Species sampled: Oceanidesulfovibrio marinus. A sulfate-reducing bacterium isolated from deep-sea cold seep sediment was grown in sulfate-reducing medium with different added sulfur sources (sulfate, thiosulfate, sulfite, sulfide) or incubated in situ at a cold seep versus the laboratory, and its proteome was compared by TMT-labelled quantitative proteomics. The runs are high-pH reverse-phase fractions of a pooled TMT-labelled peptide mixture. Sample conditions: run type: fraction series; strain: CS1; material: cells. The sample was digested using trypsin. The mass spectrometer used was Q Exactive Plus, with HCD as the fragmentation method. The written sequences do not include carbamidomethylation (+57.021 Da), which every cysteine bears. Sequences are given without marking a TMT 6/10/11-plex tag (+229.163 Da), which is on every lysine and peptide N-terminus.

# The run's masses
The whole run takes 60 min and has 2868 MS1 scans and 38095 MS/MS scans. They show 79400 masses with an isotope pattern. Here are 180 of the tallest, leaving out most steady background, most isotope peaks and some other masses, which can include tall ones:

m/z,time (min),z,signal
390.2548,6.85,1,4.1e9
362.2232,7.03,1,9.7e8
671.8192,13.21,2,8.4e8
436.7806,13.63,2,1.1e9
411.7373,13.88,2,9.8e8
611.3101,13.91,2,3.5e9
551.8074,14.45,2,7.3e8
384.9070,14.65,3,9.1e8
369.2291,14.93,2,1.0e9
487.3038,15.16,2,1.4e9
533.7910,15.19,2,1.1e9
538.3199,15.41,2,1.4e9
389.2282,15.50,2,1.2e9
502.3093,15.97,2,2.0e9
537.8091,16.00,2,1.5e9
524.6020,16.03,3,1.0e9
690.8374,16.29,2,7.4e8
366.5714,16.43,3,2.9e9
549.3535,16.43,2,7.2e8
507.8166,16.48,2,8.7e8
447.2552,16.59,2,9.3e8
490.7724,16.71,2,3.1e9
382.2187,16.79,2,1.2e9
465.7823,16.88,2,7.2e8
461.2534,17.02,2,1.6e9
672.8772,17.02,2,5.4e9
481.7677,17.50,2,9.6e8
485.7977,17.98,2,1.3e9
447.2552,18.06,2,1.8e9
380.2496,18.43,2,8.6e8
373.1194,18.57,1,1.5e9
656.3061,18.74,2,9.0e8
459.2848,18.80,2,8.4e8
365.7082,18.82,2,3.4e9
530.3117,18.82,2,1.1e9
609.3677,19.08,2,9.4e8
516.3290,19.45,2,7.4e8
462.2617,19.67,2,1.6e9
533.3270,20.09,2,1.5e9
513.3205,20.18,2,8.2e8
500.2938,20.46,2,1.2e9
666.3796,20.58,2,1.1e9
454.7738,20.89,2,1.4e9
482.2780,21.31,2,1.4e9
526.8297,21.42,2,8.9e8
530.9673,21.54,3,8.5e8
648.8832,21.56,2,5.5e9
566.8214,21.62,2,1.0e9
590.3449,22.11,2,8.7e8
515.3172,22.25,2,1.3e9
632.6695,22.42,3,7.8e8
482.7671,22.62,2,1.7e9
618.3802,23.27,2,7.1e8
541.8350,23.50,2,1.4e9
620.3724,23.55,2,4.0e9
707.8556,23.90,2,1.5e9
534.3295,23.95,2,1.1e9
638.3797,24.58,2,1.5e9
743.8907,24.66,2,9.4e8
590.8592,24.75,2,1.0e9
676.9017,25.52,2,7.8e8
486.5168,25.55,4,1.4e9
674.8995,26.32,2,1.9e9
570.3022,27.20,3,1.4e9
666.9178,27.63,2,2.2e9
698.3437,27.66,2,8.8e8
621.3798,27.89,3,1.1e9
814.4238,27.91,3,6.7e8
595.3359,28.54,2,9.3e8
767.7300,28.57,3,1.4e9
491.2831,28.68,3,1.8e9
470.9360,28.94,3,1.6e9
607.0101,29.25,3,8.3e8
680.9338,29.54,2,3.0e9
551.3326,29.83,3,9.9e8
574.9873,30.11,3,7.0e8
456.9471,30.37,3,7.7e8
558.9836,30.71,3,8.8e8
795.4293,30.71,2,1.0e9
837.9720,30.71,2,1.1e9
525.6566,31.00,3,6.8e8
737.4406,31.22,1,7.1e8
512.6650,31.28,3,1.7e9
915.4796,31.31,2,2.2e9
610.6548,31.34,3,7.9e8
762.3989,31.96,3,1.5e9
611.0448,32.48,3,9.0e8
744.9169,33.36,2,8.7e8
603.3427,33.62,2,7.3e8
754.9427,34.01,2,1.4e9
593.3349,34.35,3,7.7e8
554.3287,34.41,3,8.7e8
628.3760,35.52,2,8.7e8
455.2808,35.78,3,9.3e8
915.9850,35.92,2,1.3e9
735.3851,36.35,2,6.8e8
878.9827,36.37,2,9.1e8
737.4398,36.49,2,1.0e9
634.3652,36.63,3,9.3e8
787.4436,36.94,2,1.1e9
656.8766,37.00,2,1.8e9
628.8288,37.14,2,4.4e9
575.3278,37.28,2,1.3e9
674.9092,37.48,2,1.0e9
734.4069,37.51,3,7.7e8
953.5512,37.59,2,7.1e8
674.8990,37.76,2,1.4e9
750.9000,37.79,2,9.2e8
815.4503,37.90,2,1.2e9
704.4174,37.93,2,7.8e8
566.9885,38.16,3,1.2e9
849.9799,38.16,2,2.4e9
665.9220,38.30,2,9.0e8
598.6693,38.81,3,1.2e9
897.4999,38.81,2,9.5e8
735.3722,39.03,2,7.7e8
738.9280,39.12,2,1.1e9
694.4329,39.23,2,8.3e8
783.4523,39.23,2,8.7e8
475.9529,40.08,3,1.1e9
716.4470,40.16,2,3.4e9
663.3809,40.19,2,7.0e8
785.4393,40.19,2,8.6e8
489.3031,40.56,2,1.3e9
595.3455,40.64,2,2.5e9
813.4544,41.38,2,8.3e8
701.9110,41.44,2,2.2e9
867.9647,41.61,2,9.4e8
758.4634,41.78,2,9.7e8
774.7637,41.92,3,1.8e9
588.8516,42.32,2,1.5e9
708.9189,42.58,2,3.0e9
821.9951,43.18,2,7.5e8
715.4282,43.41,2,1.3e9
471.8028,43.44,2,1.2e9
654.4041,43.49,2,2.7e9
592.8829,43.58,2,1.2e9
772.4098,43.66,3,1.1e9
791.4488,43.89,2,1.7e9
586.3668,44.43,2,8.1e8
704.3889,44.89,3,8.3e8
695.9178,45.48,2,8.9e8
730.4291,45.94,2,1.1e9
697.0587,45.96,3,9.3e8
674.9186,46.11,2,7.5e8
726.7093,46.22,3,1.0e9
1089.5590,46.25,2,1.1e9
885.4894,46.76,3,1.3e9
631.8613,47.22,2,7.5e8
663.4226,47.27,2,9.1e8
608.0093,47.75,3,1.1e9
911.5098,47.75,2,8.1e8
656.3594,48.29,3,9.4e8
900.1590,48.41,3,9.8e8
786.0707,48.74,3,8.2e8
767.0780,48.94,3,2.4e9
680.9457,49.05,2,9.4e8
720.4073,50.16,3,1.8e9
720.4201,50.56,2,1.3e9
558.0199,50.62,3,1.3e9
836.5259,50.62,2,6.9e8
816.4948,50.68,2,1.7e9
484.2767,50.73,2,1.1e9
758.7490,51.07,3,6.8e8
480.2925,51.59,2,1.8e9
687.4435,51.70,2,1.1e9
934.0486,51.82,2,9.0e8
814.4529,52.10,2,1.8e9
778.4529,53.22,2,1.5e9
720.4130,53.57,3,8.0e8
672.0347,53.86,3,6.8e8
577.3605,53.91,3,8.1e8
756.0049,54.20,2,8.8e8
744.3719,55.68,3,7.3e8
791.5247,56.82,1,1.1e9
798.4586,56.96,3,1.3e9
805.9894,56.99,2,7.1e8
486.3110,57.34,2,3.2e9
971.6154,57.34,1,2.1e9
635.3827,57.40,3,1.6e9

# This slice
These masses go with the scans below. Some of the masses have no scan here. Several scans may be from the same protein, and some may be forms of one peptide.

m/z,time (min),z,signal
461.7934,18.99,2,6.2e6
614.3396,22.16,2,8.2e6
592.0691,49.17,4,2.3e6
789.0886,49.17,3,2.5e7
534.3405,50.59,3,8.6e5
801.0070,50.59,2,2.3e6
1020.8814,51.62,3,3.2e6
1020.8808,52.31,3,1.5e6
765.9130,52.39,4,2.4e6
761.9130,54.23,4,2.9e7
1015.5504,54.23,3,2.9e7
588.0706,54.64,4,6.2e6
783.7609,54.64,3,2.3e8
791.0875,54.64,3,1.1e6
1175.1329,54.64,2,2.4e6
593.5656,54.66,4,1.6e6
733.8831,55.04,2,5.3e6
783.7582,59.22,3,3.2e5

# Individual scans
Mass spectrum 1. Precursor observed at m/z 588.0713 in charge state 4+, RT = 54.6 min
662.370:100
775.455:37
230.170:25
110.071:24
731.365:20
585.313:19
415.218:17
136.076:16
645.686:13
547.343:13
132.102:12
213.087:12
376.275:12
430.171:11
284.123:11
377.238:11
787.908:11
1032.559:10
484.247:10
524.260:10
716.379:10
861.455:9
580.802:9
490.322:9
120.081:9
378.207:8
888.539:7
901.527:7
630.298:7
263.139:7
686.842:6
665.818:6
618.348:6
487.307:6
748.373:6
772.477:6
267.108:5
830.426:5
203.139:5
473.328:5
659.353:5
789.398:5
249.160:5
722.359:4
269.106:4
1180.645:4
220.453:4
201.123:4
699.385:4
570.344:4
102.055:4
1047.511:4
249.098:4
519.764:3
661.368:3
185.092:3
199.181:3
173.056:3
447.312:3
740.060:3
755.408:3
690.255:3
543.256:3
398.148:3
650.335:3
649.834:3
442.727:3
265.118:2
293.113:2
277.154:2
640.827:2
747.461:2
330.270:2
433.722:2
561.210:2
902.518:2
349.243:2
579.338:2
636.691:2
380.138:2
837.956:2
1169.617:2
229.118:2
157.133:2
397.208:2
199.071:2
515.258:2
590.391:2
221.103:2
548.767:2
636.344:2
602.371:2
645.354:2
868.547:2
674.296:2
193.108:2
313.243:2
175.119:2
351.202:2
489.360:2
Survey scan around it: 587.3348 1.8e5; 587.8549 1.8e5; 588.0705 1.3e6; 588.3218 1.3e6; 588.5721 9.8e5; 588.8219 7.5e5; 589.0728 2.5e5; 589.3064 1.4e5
Best candidate: FLGDIIYEHMEKPDAI
Match confidence: almost certain, 99%
From: (Fe-S)-binding protein (DQK91_09065, A0A6P1ZGE9)
Fragment ions: immonium E at 102.055, immonium H at 110.071, immonium F at 120.081, y1 at 132.102, immonium Y at 136.076, internal GD at 173.056, internal PD-CO at 185.092, internal DI-CO at 201.123, y2 at 203.139, internal PD at 213.087, internal DI at 229.118, tag ion at 230.170, internal EH-H2O at 249.098, internal IY-CO at 249.160, internal YE-CO at 265.118, internal EH at 267.108, internal HM at 269.106, internal IY at 277.154, internal PDA at 284.123, internal YE at 293.113, a1 at 349.243, b1 at 377.238, internal EHM-H2O at 380.138, y4-H2O at 397.208, internal EHM at 398.148, y4 at 415.218, internal YEH at 430.171, internal EK at 487.307, b2 at 490.322, internal IYEH at 543.256, b3 at 547.343, internal YEHM at 561.210, internal KPD at 570.344, y8++ at 585.313, internal MEK at 618.348, y9-H2O++ at 640.827, b12+++ at 645.686, y9++ at 649.834, y9++ M+1 at 650.335, b9++ at 659.353, b4 at 662.370, internal EKPD at 699.385, b14+++ at 716.379, y10-H2O++ at 722.359, y10++ at 731.365, b15+++ at 740.060, a5 at 747.461, internal HMEK at 755.408, y5 at 772.477, b5 at 775.455, y11++ at 787.908, b11++ at 789.398, b6 at 888.539, y6 at 901.527, y7 at 1032.559, y8 at 1169.617, b8 at 1180.645

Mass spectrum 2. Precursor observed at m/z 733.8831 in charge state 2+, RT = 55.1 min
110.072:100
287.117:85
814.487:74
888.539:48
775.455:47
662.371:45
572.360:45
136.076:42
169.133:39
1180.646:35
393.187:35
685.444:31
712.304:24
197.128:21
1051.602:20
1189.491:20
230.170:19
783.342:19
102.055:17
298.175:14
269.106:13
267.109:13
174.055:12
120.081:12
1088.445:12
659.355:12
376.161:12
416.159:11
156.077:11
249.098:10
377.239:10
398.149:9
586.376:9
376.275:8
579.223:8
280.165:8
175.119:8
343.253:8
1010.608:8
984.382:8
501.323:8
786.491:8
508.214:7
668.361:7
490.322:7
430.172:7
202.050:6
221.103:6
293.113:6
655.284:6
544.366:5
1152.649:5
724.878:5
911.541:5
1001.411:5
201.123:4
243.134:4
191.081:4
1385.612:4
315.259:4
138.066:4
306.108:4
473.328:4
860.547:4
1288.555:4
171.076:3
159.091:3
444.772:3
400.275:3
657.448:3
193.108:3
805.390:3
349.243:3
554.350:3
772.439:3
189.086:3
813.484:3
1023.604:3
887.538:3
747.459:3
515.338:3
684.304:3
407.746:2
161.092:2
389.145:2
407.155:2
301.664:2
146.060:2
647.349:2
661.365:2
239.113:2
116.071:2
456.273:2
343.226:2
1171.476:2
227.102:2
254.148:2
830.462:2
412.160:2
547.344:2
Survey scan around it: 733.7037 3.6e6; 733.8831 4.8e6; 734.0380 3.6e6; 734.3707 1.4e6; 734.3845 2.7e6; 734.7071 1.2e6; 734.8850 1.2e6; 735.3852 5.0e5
Compared with scan 1, the neutral mass is about 882.50 Da lighter. The peaks in common include scan 1's b1, b2, b3, b4, b5, b6, b8 and b9++. Moved by the same mass: scan 1's y8 to 287.117 (y2 here).
Best candidate: FLGDIIYEHM
Match confidence: almost certain, 99%
From: (Fe-S)-binding protein (DQK91_09065, A0A6P1ZGE9)
Fragment ions: immonium E at 102.055, immonium H at 110.072, immonium F at 120.081, immonium Y at 136.076, tag ion at 230.170, internal EH-CO at 239.113, internal EH-H2O at 249.098, internal EH at 267.109, y2-H2O at 269.106, y2 at 287.117, internal YE at 293.113, a1 at 349.243, b1 at 377.239, y3-H2O at 398.149, internal YEH-H2O at 412.160, y3 at 416.159, internal YEH at 430.172, b2 at 490.322, b3 at 547.344, y4 at 579.223, b9++ at 659.355, b4 at 662.371, parent-H2O++ at 724.878, a5 at 747.459, b5 at 775.455, y6 at 805.390, a6 at 860.547, b6 at 888.539, a7 at 1023.604, b7 at 1051.602, a8 at 1152.649, b8 at 1180.646

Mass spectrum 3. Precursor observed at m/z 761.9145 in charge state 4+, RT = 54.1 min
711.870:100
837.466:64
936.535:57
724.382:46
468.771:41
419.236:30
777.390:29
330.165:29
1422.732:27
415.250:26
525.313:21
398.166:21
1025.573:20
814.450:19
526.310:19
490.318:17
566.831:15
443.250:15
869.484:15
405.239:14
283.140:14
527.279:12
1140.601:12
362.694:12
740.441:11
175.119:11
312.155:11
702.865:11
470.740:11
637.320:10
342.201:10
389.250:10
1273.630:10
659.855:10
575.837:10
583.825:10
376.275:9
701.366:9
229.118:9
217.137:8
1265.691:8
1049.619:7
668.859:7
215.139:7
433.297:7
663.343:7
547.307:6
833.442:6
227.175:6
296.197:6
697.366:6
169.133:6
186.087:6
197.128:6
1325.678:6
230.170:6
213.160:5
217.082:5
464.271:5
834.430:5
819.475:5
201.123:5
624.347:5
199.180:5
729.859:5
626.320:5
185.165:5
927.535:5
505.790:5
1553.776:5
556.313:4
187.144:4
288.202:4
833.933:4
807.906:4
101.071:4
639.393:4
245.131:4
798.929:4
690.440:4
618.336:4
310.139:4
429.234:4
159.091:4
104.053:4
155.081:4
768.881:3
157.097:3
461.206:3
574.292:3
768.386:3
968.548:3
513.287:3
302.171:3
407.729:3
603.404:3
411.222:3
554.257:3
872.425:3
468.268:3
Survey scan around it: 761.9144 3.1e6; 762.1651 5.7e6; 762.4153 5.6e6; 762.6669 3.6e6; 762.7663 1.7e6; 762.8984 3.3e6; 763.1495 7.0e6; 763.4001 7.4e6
Best candidate: ANPPDIVITDIIMPGQDGVETIHTIR
Match confidence: almost certain, 99%
From: Response regulator (DQK91_00685, A0A6P1ZPK3)
Fragment ions: immonium Q at 101.071, immonium M at 104.053, internal PG at 155.081, internal GV at 157.097, y1 at 175.119, internal IV-CO at 185.165, internal GQ at 186.087, internal IT-CO at 187.144, internal IT-H2O at 197.128, internal II-CO at 199.180, internal DI-CO at 201.123, internal IV at 213.160, internal IT at 215.139, internal TD at 217.082, internal IM-CO at 217.137, internal II at 227.175, internal DI at 229.118, tag ion at 230.170, internal IM at 245.131, internal PGQ at 283.140, y2 at 288.202, internal PPD at 310.139, internal ITD-H2O at 312.155, internal ITD at 330.165, internal DII at 342.201, y3 at 389.250, internal PGQD at 398.166, b2 at 415.250, internal VITD at 429.234, internal ITDI at 443.250, y9++ at 513.287, y4 at 526.310, internal PGQDGV at 554.257, y11-NH3++ at 626.320, y5 at 639.393, y12++ at 663.343, y13-H2O++ at 702.865, y13++ at 711.870, b5 at 724.382, y6 at 740.441, y14-H2O++ at 768.386, y14-NH3++ at 768.881, y14++ at 777.390, y15++ at 833.933, y15++ M+1 at 834.430, b6 at 837.466, y7 at 869.484, b7 at 936.535, y8 at 968.548, y9 at 1025.573, b8 at 1049.619, y10 at 1140.601, b10 at 1265.691, y12 at 1325.678, y13 at 1422.732, y14 at 1553.776

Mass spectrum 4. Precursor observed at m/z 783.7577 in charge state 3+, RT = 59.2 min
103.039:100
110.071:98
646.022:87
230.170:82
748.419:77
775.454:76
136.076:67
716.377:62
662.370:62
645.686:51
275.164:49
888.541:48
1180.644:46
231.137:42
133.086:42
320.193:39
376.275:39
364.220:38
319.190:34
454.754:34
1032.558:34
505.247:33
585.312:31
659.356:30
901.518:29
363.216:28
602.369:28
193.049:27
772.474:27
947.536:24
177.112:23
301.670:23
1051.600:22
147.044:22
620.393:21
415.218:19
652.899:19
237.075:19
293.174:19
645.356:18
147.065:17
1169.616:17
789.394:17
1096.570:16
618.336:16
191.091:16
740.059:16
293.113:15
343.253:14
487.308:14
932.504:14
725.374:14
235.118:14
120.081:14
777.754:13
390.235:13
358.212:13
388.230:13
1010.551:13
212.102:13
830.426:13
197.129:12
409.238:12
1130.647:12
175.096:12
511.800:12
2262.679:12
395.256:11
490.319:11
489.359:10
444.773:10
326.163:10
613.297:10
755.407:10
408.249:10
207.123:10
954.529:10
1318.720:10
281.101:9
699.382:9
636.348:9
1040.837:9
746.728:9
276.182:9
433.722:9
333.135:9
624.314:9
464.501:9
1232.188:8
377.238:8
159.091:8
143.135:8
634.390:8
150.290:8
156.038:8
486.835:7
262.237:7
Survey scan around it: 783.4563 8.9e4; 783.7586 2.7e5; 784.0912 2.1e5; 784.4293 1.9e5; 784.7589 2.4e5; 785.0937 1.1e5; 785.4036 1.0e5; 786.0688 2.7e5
The same neutral mass as scan 1, at another charge, but 5 min later. The peaks in common include that scan's b9++, b11++, y4, y5, y6, y7, y8 and y8++.
Best candidate: FLGDIIYEHMEKPDAI
Match confidence: almost certain, 99%
From: (Fe-S)-binding protein (DQK91_09065, A0A6P1ZGE9)
Fragment ions: immonium H at 110.071, immonium F at 120.081, immonium Y at 136.076, tag ion at 230.170, b1 at 377.238, internal IIY at 390.235, y4 at 415.218, b2 at 490.319, y8++ at 585.312, b9++ at 659.356, b4 at 662.370, internal EKPD at 699.382, internal HMEK at 755.407, y5 at 772.474, b5 at 775.454, parent-H2O+++ at 777.754, b11++ at 789.394, b6 at 888.541, y6 at 901.518, y7 at 1032.558, b7 at 1051.600, y8 at 1169.616, b8 at 1180.644

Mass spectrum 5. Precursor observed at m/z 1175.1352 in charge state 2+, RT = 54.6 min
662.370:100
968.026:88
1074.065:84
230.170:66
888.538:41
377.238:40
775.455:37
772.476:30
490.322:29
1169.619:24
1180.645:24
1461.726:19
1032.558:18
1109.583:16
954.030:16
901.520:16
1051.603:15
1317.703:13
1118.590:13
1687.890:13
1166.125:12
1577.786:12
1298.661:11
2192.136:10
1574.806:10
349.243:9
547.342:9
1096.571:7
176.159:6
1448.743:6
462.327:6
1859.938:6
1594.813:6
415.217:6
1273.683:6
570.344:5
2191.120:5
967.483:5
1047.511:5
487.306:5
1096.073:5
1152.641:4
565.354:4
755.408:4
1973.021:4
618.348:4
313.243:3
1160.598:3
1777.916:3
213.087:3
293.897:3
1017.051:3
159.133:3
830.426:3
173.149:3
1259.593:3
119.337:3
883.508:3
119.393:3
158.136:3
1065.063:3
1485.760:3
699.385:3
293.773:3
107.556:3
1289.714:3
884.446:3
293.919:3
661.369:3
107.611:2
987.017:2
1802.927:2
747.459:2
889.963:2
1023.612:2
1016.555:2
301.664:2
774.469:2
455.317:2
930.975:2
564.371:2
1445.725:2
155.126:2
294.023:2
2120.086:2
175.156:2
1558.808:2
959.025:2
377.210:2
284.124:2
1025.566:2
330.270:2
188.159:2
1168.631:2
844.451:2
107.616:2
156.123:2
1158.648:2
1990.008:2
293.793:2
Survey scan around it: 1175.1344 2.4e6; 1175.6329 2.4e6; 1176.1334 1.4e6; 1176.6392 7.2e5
Same neutral mass as scan 1, at another charge and at about the same time. The peaks in common include that scan's b5, b6, b8, y4, y5, y6, y7 and y8.
Best candidate: FLGDIIYEHMEKPDAI
Match confidence: almost certain, 99%
From: (Fe-S)-binding protein (DQK91_09065, A0A6P1ZGE9)
Fragment ions: internal PD at 213.087, tag ion at 230.170, internal PDA at 284.124, a1 at 349.243, b1 at 377.238, y4 at 415.217, internal KP at 455.317, a2 at 462.327, internal EK at 487.306, b2 at 490.322, b3 at 547.342, internal KPD at 570.344, internal MEK at 618.348, b4 at 662.370, internal EKPD at 699.385, a5 at 747.459, internal HMEK at 755.408, y5 at 772.476, b5 at 775.455, y12++ at 844.451, y6-H2O at 883.508, b6 at 888.538, y6 at 901.520, b12-H2O++ at 959.025, b12++ at 968.026, y15++ at 987.017, b13++ at 1016.555, b13++ M+1 at 1017.051, a7 at 1023.612, y7 at 1032.558, b7 at 1051.603, b14-H2O++ at 1065.063, b14++ at 1074.065, b15++ at 1109.583, parent-H2O++ at 1166.125, y8 at 1169.619, b8 at 1180.645, a9 at 1289.714, y9 at 1298.661, b9 at 1317.703, b10 at 1448.743, y10 at 1461.726, y11 at 1574.806, b11 at 1577.786, y12 at 1687.890, y13 at 1802.927, y14 at 1859.938, y15 at 1973.021

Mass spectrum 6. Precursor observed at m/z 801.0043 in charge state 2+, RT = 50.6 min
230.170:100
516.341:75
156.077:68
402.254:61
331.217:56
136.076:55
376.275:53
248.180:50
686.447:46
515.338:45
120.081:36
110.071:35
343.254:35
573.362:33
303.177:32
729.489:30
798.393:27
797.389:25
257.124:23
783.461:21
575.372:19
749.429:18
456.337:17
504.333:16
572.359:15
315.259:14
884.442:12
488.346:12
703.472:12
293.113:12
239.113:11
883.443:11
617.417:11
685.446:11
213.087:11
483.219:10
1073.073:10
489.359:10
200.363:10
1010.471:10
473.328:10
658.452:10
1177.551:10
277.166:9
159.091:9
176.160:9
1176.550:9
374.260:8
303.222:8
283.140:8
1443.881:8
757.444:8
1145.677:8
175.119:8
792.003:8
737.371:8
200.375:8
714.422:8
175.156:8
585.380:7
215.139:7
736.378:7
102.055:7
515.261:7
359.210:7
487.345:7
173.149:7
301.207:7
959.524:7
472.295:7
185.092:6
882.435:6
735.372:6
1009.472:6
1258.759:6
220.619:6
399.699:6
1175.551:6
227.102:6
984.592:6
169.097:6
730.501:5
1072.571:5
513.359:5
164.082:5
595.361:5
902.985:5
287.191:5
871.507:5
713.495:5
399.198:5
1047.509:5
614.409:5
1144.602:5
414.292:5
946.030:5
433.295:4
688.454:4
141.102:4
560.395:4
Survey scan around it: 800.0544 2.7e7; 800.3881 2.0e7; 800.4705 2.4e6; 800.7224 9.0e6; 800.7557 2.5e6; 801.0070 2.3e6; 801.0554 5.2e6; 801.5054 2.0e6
Best candidate: LLGTADALGALK
Match confidence: highly likely, 90%
From: Response regulator (DQK91_00685, A0A6P1ZPK3)
Fragment ions: tag ion at 230.170, a1 at 315.259, b1 at 343.254, y1 at 376.275, b2 at 456.337, y2 at 489.359, b3 at 513.359, y3 at 560.395, b4 at 614.409, y4 at 617.417, b5 at 685.446, y5 at 730.501, parent-H2O++ at 792.003, b7 at 871.507, b8 at 984.592, y10 at 1145.677, y11 at 1258.759

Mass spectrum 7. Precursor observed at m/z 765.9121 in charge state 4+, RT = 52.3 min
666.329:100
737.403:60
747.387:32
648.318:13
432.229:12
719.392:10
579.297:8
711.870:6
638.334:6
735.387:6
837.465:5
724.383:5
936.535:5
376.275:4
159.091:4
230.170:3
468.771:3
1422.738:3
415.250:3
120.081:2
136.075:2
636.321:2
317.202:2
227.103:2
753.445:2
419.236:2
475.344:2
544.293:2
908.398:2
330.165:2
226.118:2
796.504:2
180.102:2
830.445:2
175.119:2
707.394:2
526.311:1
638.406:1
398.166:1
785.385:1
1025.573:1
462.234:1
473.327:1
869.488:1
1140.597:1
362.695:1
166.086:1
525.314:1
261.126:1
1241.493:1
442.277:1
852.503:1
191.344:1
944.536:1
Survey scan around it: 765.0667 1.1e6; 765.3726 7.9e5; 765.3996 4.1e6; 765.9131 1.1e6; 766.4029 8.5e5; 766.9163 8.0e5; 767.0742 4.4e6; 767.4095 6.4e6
Compared with scan 3, this peptide measures about 15.99 Da heavier. Shared peaks include scan 3's b7, y1, y4, y7, y9, y10, y13 and y13++. Shifted by that mass, divided by the ion's charge: scan 3's y14++ to 785.385.
Best candidate: ANPPDIVITDIIM(ox)PGQDGVETIHTIR
Match confidence: highly likely, 90%
From: Response regulator (DQK91_00685, A0A6P1ZPK3)
Fragment ions: y1 at 175.119, tag ion at 230.170, b2 at 415.250, y4 at 526.311, y13++ at 711.870, b5 at 724.383, y14++ at 785.385, b6 at 837.465, y7 at 869.488, b7 at 936.535, y9 at 1025.573, y10 at 1140.597, y13 at 1422.738

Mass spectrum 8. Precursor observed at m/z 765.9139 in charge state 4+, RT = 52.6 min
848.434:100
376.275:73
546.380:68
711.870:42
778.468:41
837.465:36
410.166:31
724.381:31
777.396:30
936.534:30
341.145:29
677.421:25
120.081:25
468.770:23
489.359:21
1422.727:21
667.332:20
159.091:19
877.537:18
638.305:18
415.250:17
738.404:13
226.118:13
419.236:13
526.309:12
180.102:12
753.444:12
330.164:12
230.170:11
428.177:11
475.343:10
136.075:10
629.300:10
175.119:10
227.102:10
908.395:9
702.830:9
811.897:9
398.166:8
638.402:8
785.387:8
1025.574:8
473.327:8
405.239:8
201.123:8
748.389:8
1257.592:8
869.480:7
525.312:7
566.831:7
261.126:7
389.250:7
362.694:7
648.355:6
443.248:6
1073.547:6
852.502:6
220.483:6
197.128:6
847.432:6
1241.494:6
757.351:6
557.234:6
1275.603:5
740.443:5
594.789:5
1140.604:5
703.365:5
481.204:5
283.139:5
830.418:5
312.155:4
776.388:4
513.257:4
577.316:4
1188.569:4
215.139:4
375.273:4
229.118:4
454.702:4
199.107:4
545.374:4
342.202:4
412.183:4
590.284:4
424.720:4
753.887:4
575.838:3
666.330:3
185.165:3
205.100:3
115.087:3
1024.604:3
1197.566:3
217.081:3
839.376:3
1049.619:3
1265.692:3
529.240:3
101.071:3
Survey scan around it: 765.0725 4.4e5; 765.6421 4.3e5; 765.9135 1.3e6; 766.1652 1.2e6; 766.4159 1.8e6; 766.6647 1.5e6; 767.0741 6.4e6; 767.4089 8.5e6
The same precursor as scan 7 and at about the same time. The peaks in common include that scan's y1, y4, y7, y9, y10, y13, y13++ and y14++.
Best candidate: ANPPDIVITDIIM(ox)PGQDGVETIHTIR
Match confidence: almost certain, 99%
From: Response regulator (DQK91_00685, A0A6P1ZPK3)
Fragment ions: immonium Q at 101.071, y1 at 175.119, tag ion at 230.170, internal PGQ at 283.139, internal ITD-H2O at 312.155, internal ITD at 330.164, internal DII at 342.202, y3 at 389.250, internal PGQD at 398.166, b2 at 415.250, internal ITDI at 443.248, y4 at 526.309, y13++ at 711.870, b5 at 724.381, y6 at 740.443, y14-H2O++ at 776.388, y14++ at 785.387, b6 at 837.465, y7 at 869.480, b7 at 936.534, y9 at 1025.574, b8 at 1049.619, y10 at 1140.604, b10 at 1265.692, y13 at 1422.727

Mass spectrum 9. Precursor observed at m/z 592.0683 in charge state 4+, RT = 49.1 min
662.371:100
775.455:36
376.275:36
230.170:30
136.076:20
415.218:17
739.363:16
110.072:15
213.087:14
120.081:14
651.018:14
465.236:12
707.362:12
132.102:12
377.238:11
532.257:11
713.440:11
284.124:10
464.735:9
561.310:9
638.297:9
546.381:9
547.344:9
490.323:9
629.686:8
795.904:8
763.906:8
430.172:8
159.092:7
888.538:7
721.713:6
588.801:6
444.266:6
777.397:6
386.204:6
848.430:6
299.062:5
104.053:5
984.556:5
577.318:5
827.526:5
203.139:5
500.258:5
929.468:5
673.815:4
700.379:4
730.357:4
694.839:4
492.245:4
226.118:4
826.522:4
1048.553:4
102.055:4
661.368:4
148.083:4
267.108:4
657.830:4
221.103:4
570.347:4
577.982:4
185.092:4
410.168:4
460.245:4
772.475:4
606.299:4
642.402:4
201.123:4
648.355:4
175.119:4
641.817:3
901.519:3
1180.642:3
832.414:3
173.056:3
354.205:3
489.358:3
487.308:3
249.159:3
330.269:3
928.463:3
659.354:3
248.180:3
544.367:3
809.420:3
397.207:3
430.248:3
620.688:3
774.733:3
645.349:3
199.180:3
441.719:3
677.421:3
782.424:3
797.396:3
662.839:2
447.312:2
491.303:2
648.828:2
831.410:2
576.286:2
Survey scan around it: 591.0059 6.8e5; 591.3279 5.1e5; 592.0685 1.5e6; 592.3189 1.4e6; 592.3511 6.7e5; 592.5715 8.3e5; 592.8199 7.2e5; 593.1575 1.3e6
Against scan 1, this peptide measures about 15.99 Da heavier. Shared peaks include that scan's b6, b8, b9++, y1, y2, y4, y5 and y6. Moved by the same mass, divided by the ion's charge: that scan's b11++ to 797.396, b12+++ to 651.018, b14+++ to 721.713, y7 to 1048.553, y9++ to 657.830.
Best candidate: FLGDIIYEHM(ox)EKPDAI
Match confidence: almost certain, 99%
From: (Fe-S)-binding protein (DQK91_09065, A0A6P1ZGE9)
Fragment ions: immonium E at 102.055, immonium M at 104.053, immonium H at 110.072, immonium F at 120.081, y1 at 132.102, immonium Y at 136.076, internal GD at 173.056, internal PD-CO at 185.092, y2 at 203.139, internal PD at 213.087, tag ion at 230.170, internal EH at 267.108, internal PDA at 284.124, b1 at 377.238, y4-H2O at 397.207, y4 at 415.218, internal YEH at 430.172, internal EK at 487.308, b2 at 490.323, b3 at 547.344, internal KPD at 570.347, y9-H2O++ at 648.828, b12+++ at 651.018, y9++ at 657.830, b9++ at 659.354, b4 at 662.371, y10-CH4SO++ at 707.362, b14+++ at 721.713, y10-H2O++ at 730.357, y10++ at 739.363, y11-CH4SO++ at 763.906, y5 at 772.475, b5 at 775.455, y11++ at 795.904, b11++ at 797.396, b6 at 888.538, y6 at 901.519, y14-H2O++ at 929.468, y7-CH4SO at 984.556, y7 at 1048.553, b8 at 1180.642

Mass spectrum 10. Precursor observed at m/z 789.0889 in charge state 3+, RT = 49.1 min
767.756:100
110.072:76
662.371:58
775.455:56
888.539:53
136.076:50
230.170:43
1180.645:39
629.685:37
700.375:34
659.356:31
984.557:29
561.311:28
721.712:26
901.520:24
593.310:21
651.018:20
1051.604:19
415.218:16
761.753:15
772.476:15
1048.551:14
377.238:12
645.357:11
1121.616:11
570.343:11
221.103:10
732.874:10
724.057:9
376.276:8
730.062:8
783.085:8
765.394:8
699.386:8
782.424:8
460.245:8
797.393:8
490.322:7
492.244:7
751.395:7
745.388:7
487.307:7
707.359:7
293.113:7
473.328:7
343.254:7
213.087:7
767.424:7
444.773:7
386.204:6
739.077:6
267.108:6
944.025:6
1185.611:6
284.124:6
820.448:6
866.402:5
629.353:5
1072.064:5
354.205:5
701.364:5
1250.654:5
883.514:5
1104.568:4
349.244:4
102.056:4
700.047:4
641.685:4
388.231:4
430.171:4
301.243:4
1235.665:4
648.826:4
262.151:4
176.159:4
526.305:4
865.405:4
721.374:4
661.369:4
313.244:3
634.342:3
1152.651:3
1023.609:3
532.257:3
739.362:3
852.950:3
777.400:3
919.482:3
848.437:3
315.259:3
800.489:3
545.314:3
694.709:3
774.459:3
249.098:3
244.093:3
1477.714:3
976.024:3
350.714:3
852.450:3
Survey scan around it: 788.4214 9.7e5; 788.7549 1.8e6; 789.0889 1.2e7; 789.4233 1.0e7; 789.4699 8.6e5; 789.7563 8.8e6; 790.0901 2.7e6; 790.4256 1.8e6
Same neutral mass as scan 9, in a different charge state and at about the same time. Recurring here: scan 9's b8, b9++, b11++, y4, y5, y6, y7 and y10++.
Best candidate: FLGDIIYEHM(ox)EKPDAI
Match confidence: almost certain, 99%
From: (Fe-S)-binding protein (DQK91_09065, A0A6P1ZGE9)
Fragment ions: immonium E at 102.056, immonium H at 110.072, immonium Y at 136.076, internal PD at 213.087, tag ion at 230.170, internal EH-H2O at 249.098, internal EH at 267.108, internal PDA at 284.124, internal YE at 293.113, a1 at 349.244, b1 at 377.238, y4 at 415.218, internal YEH at 430.171, internal EK at 487.307, b2 at 490.322, y8-CH4SO++ at 561.311, internal KPD at 570.343, y8++ at 593.310, internal M(ox)EK at 634.342, y9-H2O++ at 648.826, b9++ at 659.356, b4 at 662.371, internal EKPD at 699.386, y10-CH4SO++ at 707.359, b10++ at 732.874, y10++ at 739.362, parent-CH4SO+++ at 767.756, y5 at 772.476, b5 at 775.455, parent-H2O+++ at 783.085, b11++ at 797.393, y12-CH4SO++ at 820.448, y12++ at 852.450, y12++ M+1 at 852.950, y6-H2O at 883.514, b6 at 888.539, y6 at 901.520, b12++ at 976.024, y7-CH4SO at 984.557, a7 at 1023.609, y7 at 1048.551, b7 at 1051.604, y8-CH4SO at 1121.616, a8 at 1152.651, b8 at 1180.645, y8 at 1185.611, y9-CH4SO at 1250.654, y10 at 1477.714

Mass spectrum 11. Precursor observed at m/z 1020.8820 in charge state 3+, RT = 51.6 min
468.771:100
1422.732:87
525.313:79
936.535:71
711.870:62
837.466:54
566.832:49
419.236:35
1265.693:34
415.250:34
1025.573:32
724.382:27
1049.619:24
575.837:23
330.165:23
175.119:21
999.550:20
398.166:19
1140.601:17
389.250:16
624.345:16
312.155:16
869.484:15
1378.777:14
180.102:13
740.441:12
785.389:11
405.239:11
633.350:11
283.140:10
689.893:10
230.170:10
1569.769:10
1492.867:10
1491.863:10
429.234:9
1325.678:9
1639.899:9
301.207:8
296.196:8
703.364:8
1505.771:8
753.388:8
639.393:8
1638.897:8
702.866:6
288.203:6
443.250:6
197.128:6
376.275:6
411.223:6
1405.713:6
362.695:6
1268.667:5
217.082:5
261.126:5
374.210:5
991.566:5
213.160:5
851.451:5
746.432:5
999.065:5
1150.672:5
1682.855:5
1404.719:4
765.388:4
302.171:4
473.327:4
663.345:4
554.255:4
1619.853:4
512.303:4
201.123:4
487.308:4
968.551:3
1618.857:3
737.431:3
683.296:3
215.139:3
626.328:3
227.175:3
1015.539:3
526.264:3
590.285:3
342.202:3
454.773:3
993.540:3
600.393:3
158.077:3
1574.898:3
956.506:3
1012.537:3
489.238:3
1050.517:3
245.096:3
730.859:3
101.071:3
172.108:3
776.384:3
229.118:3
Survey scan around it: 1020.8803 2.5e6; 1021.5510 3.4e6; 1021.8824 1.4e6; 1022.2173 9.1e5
Same neutral mass as scan 8, in a different charge state. Recurring here: scan 8's y3, y6, y7, y9, y10, y13, y13++ and y14++.
Best candidate: ANPPDIVITDIIM(ox)PGQDGVETIHTIR
Match confidence: almost certain, 99%
From: Response regulator (DQK91_00685, A0A6P1ZPK3)
Fragment ions: immonium Q at 101.071, y1 at 175.119, internal IT-H2O at 197.128, internal DI-CO at 201.123, internal IV at 213.160, internal IT at 215.139, internal TD at 217.082, internal II at 227.175, internal DI at 229.118, tag ion at 230.170, internal M(ox)P at 245.096, internal IM(ox) at 261.126, internal PGQ at 283.140, y2 at 288.203, b1 at 301.207, internal ITD-H2O at 312.155, internal ITD at 330.165, internal DII at 342.202, internal IIM(ox) at 374.210, y3 at 389.250, internal PGQD at 398.166, b2 at 415.250, internal VITD at 429.234, internal ITDI at 443.250, internal DIIM(ox) at 489.238, b3 at 512.303, internal PGQDGV at 554.255, y5 at 639.393, y12++ at 663.345, y13-H2O++ at 702.866, y13-NH3++ at 703.364, y13++ at 711.870, b5 at 724.382, y6 at 740.441, y14-CH4SO++ at 753.388, y14-H2O++ at 776.384, y14++ at 785.389, b6 at 837.466, y7 at 869.484, b7 at 936.535, y8 at 968.551, parent-CH4SO+++ at 999.550, y9 at 1025.573, b8 at 1049.619, y10 at 1140.601, b9 at 1150.672, b10 at 1265.693, y11 at 1268.667, y12 at 1325.678, b11 at 1378.777, y13-H2O at 1404.719, y13-NH3 at 1405.713, y13 at 1422.732, b12 at 1491.863, b12 M+1 at 1492.867, y14-CH4SO at 1505.771, y14 at 1569.769, b13-CH4SO at 1574.898, y15-CH4SO at 1618.857, y15-CH4SO M+1 at 1619.853, b13 at 1638.897, b13 M+1 at 1639.899, y15 at 1682.855

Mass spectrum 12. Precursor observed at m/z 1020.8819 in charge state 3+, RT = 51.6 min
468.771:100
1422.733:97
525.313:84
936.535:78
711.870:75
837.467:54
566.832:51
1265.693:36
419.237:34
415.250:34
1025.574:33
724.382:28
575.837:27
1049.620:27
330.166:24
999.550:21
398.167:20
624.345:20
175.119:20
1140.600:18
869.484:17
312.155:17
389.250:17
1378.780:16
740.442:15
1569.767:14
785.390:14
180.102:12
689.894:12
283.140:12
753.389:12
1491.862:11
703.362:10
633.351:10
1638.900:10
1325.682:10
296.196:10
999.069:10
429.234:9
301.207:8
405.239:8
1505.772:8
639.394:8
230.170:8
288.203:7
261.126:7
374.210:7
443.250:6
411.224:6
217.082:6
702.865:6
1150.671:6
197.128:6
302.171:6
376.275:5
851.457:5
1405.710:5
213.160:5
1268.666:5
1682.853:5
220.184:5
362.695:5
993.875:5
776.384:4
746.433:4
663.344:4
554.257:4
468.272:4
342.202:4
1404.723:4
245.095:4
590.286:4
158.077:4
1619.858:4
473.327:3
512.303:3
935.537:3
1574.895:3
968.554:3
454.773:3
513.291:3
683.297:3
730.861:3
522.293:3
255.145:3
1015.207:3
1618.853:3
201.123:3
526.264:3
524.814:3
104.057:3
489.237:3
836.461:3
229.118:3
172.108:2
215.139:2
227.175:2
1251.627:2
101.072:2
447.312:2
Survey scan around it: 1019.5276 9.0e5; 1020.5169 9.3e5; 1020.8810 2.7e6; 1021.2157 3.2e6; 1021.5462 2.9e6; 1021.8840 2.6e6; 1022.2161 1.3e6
Same precursor as scan 11 and at about the same time. Recurring here: scan 11's y11, y12, y12++, y13, y13++, y14, y14++ and y15.
Best candidate: ANPPDIVITDIIM(ox)PGQDGVETIHTIR
Match confidence: almost certain, 99%
From: Response regulator (DQK91_00685, A0A6P1ZPK3)
Fragment ions: immonium Q at 101.072, y1 at 175.119, internal IT-H2O at 197.128, internal DI-CO at 201.123, internal IV at 213.160, internal IT at 215.139, internal TD at 217.082, internal II at 227.175, internal DI at 229.118, tag ion at 230.170, internal M(ox)P at 245.095, y4-NH3++ at 255.145, internal IM(ox) at 261.126, internal PGQ at 283.140, y2 at 288.203, b1 at 301.207, internal ITD-H2O at 312.155, internal ITD at 330.166, internal DII at 342.202, internal IIM(ox) at 374.210, y3 at 389.250, internal PGQD at 398.167, b2 at 415.250, internal VITD at 429.234, internal ITDI at 443.250, internal DIIM(ox) at 489.237, b3 at 512.303, y9++ at 513.291, internal PPDIV at 522.293, internal PGQDGV at 554.257, y5 at 639.394, y12++ at 663.344, y13-H2O++ at 702.865, y13-NH3++ at 703.362, y13++ at 711.870, b5 at 724.382, y6 at 740.442, y14-CH4SO++ at 753.389, y14-H2O++ at 776.384, y14++ at 785.390, b6 at 837.467, y7 at 869.484, b7 at 936.535, y8 at 968.554, parent-CH4SO+++ at 999.550, parent-NH3+++ at 1015.207, y9 at 1025.574, b8 at 1049.620, y10 at 1140.600, b9 at 1150.671, y11-NH3 at 1251.627, b10 at 1265.693, y11 at 1268.666, y12 at 1325.682, b11 at 1378.780, y13-H2O at 1404.723, y13-NH3 at 1405.710, y13 at 1422.733, b12 at 1491.862, y14-CH4SO at 1505.772, y14 at 1569.767, b13-CH4SO at 1574.895, y15-CH4SO at 1618.853, y15-CH4SO M+1 at 1619.858, b13 at 1638.900, y15 at 1682.853

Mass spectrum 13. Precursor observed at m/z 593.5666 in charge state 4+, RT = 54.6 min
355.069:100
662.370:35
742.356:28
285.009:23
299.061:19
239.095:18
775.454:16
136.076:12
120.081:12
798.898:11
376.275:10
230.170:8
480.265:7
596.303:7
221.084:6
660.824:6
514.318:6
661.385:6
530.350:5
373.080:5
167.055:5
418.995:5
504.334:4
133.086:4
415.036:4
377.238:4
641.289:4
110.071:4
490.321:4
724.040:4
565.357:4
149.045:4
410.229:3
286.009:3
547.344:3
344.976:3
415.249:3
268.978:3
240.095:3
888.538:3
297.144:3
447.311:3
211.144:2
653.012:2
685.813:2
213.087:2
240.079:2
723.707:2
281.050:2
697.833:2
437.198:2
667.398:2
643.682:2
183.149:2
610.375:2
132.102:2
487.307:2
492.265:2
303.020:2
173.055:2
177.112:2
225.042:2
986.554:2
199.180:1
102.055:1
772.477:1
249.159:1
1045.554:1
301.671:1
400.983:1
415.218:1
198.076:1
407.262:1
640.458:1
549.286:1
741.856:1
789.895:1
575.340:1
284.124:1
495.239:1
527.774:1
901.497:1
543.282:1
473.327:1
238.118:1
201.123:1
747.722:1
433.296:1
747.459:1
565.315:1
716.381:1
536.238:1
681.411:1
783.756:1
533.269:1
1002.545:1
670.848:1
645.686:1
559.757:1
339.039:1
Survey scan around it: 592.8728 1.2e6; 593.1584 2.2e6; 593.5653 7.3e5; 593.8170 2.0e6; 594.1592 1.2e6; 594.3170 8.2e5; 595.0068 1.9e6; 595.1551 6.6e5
Relative to scan 1, the neutral mass is about 21.98 Da heavier. The peaks in common include scan 1's b2, b3, b4, b5, b6, y1, y4 and y5. Moved by the same mass, divided by the ion's charge: scan 1's b12+++ to 653.012, b14+++ to 723.707, y8++ to 596.303, y9++ to 660.824, y10++ to 742.356.
Best candidate: FLGDIIYEHMEKPDAI plus a sodium ion in place of a proton (+21.982 Da), site not determined
Match confidence: highly likely, 90%
From: (Fe-S)-binding protein (DQK91_09065, A0A6P1ZGE9)
Fragment ions: immonium E at 102.055, immonium H at 110.071, immonium F at 120.081, y1 at 132.102, immonium Y at 136.076, tag ion at 230.170, internal PDA at 284.124, b1 at 377.238, y4 at 415.218, b2 at 490.321, y10+++ at 495.239, y7++ at 527.774, b3 at 547.344, y8++ at 596.303, b12+++ at 653.012, y9++ at 660.824, b4 at 662.370, b14+++ at 723.707, b14+++ M+1 at 724.040, y10++ at 742.356, a5 at 747.459, y5 at 772.477, b5 at 775.454, y11-H2O++ at 789.895, y11++ at 798.898, b6 at 888.538

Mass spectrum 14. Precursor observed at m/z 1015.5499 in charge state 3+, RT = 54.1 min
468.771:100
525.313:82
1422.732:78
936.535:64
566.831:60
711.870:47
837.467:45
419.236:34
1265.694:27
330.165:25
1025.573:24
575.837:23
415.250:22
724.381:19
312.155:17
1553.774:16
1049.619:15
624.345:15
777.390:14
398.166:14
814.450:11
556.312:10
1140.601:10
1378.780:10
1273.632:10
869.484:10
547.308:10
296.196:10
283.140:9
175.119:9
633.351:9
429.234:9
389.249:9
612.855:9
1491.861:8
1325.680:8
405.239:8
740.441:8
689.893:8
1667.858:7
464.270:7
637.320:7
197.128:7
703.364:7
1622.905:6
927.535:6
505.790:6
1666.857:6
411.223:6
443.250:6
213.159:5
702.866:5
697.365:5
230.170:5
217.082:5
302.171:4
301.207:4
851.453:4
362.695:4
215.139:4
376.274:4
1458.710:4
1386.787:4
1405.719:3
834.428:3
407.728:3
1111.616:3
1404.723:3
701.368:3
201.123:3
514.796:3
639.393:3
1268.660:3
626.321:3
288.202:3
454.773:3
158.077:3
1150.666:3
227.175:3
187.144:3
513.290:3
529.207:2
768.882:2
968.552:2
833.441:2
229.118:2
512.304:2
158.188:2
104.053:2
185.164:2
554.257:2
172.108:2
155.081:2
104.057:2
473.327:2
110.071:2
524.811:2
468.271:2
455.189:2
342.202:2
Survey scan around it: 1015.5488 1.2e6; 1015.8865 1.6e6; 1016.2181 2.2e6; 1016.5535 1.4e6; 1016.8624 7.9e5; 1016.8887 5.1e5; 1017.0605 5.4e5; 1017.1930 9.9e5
The same neutral mass as scan 3, at another charge and at about the same time. Shared peaks include that scan's y9, y9++, y10, y12, y13, y13++, y14 and y14++.
Best candidate: ANPPDIVITDIIMPGQDGVETIHTIR
Match confidence: almost certain, 99%
From: Response regulator (DQK91_00685, A0A6P1ZPK3)
Fragment ions: immonium M at 104.053, immonium H at 110.071, internal PG at 155.081, y1 at 175.119, internal IV-CO at 185.164, internal IT-CO at 187.144, internal IT-H2O at 197.128, internal DI-CO at 201.123, internal IV at 213.159, internal IT at 215.139, internal TD at 217.082, internal II at 227.175, internal DI at 229.118, tag ion at 230.170, internal PGQ at 283.140, y2 at 288.202, b1 at 301.207, internal ITD-H2O at 312.155, internal ITD at 330.165, internal DII at 342.202, y3 at 389.249, internal PGQD at 398.166, b2 at 415.250, internal VITD at 429.234, internal ITDI at 443.250, internal PGQDG at 455.189, b3 at 512.304, y9++ at 513.290, internal PGQDGV at 554.257, y11-NH3++ at 626.321, y5 at 639.393, y13-H2O++ at 702.866, y13-NH3++ at 703.364, y13++ at 711.870, b5 at 724.381, y6 at 740.441, y14-NH3++ at 768.882, y14++ at 777.390, b6 at 837.467, y7 at 869.484, b7 at 936.535, y8 at 968.552, y9 at 1025.573, b8 at 1049.619, y10 at 1140.601, b9 at 1150.666, b10 at 1265.694, y11 at 1268.660, y12 at 1325.680, b11 at 1378.780, y13-H2O at 1404.723, y13-NH3 at 1405.719, y13 at 1422.732, b12 at 1491.861, y14 at 1553.774, b13 at 1622.905, y15 at 1666.857, y15 M+1 at 1667.858

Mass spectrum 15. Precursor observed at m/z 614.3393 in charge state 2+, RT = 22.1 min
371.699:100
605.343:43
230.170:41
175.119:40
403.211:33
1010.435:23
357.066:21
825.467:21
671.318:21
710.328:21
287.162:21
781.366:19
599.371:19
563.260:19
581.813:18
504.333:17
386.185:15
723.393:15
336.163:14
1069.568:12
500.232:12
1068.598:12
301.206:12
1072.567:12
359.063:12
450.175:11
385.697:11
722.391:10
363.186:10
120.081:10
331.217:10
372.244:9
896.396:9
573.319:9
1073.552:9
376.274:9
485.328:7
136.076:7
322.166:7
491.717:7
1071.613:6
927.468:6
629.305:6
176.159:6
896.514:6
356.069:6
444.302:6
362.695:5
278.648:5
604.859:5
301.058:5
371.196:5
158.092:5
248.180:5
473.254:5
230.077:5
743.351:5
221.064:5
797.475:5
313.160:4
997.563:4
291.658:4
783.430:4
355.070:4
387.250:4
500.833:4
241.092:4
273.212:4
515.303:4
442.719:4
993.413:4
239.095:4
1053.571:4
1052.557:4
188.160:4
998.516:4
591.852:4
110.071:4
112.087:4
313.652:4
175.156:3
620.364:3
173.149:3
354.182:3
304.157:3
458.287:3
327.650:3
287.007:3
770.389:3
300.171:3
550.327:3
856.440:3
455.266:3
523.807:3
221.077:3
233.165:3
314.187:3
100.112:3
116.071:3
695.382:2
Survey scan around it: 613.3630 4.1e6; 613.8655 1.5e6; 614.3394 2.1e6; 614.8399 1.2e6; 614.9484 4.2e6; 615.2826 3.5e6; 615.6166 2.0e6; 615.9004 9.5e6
Best candidate: AAINPEPMR
Match confidence: almost certain, 99%
From: Cobalt-precorrin-5B C(1)-methyltransferase (cbiD, A0A6P1ZG41)
Fragment ions: immonium R-NH3 at 112.087, y1-NH3 at 158.092, y1 at 175.119, tag ion at 230.170, a1 at 273.212, b1 at 301.206, b2 at 372.244, y3-NH3 at 386.185, y3 at 403.211, b3 at 485.328, b4 at 599.371, y5 at 629.305, y6 at 743.351, a6 at 797.475, b6 at 825.467, y7 at 856.440, y8 at 927.468

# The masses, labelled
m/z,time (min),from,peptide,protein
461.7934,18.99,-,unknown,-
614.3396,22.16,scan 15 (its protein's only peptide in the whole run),AAINPEPMR,cbiD (rests on one peptide)
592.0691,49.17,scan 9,FLGDIIYEHM(ox)EKPDAI,(Fe-S)-binding protein (A0A6P1ZGE9)
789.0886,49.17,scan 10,FLGDIIYEHM(ox)EKPDAI,(Fe-S)-binding protein (A0A6P1ZGE9)
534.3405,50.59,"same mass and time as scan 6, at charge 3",LLGTADALGALK,Response regulator (A0A6P1ZPK3)
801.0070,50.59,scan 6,LLGTADALGALK,Response regulator (A0A6P1ZPK3)
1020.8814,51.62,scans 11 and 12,ANPPDIVITDIIM(ox)PGQDGVETIHTIR,Response regulator (A0A6P1ZPK3)
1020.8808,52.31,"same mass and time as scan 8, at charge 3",ANPPDIVITDIIM(ox)PGQDGVETIHTIR,Response regulator (A0A6P1ZPK3)
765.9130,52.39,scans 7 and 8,ANPPDIVITDIIM(ox)PGQDGVETIHTIR,Response regulator (A0A6P1ZPK3)
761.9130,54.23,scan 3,ANPPDIVITDIIMPGQDGVETIHTIR,Response regulator (A0A6P1ZPK3)
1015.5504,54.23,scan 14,ANPPDIVITDIIMPGQDGVETIHTIR,Response regulator (A0A6P1ZPK3)
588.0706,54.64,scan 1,FLGDIIYEHMEKPDAI,(Fe-S)-binding protein (A0A6P1ZGE9)
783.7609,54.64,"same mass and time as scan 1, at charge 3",FLGDIIYEHMEKPDAI,(Fe-S)-binding protein (A0A6P1ZGE9)
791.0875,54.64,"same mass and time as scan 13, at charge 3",FLGDIIYEHMEKPDAI with a sodium ion in place of a proton (+21.982 Da); the site is not settled,(Fe-S)-binding protein (A0A6P1ZGE9)
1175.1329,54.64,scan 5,FLGDIIYEHMEKPDAI,(Fe-S)-binding protein (A0A6P1ZGE9)
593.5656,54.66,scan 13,FLGDIIYEHMEKPDAI + a sodium ion in place of a proton (+21.982 Da) (site open),(Fe-S)-binding protein (A0A6P1ZGE9)
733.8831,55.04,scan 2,FLGDIIYEHM,(Fe-S)-binding protein (A0A6P1ZGE9)
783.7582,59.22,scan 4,FLGDIIYEHMEKPDAI,(Fe-S)-binding protein (A0A6P1ZGE9)

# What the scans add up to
- Scans 1, 2, 4, 5, 9, 10 and 13: 2 peptides of (Fe-S)-binding protein (DQK91_09065, A0A6P1ZGE9). These scans cover residues 436-451 of its 451 residues.
- Scans 3, 6, 7, 8, 11, 12 and 14: 2 peptides of Response regulator (DQK91_00685, A0A6P1ZPK3). These scans cover residues 43-68 and 91-102 of its 122 residues.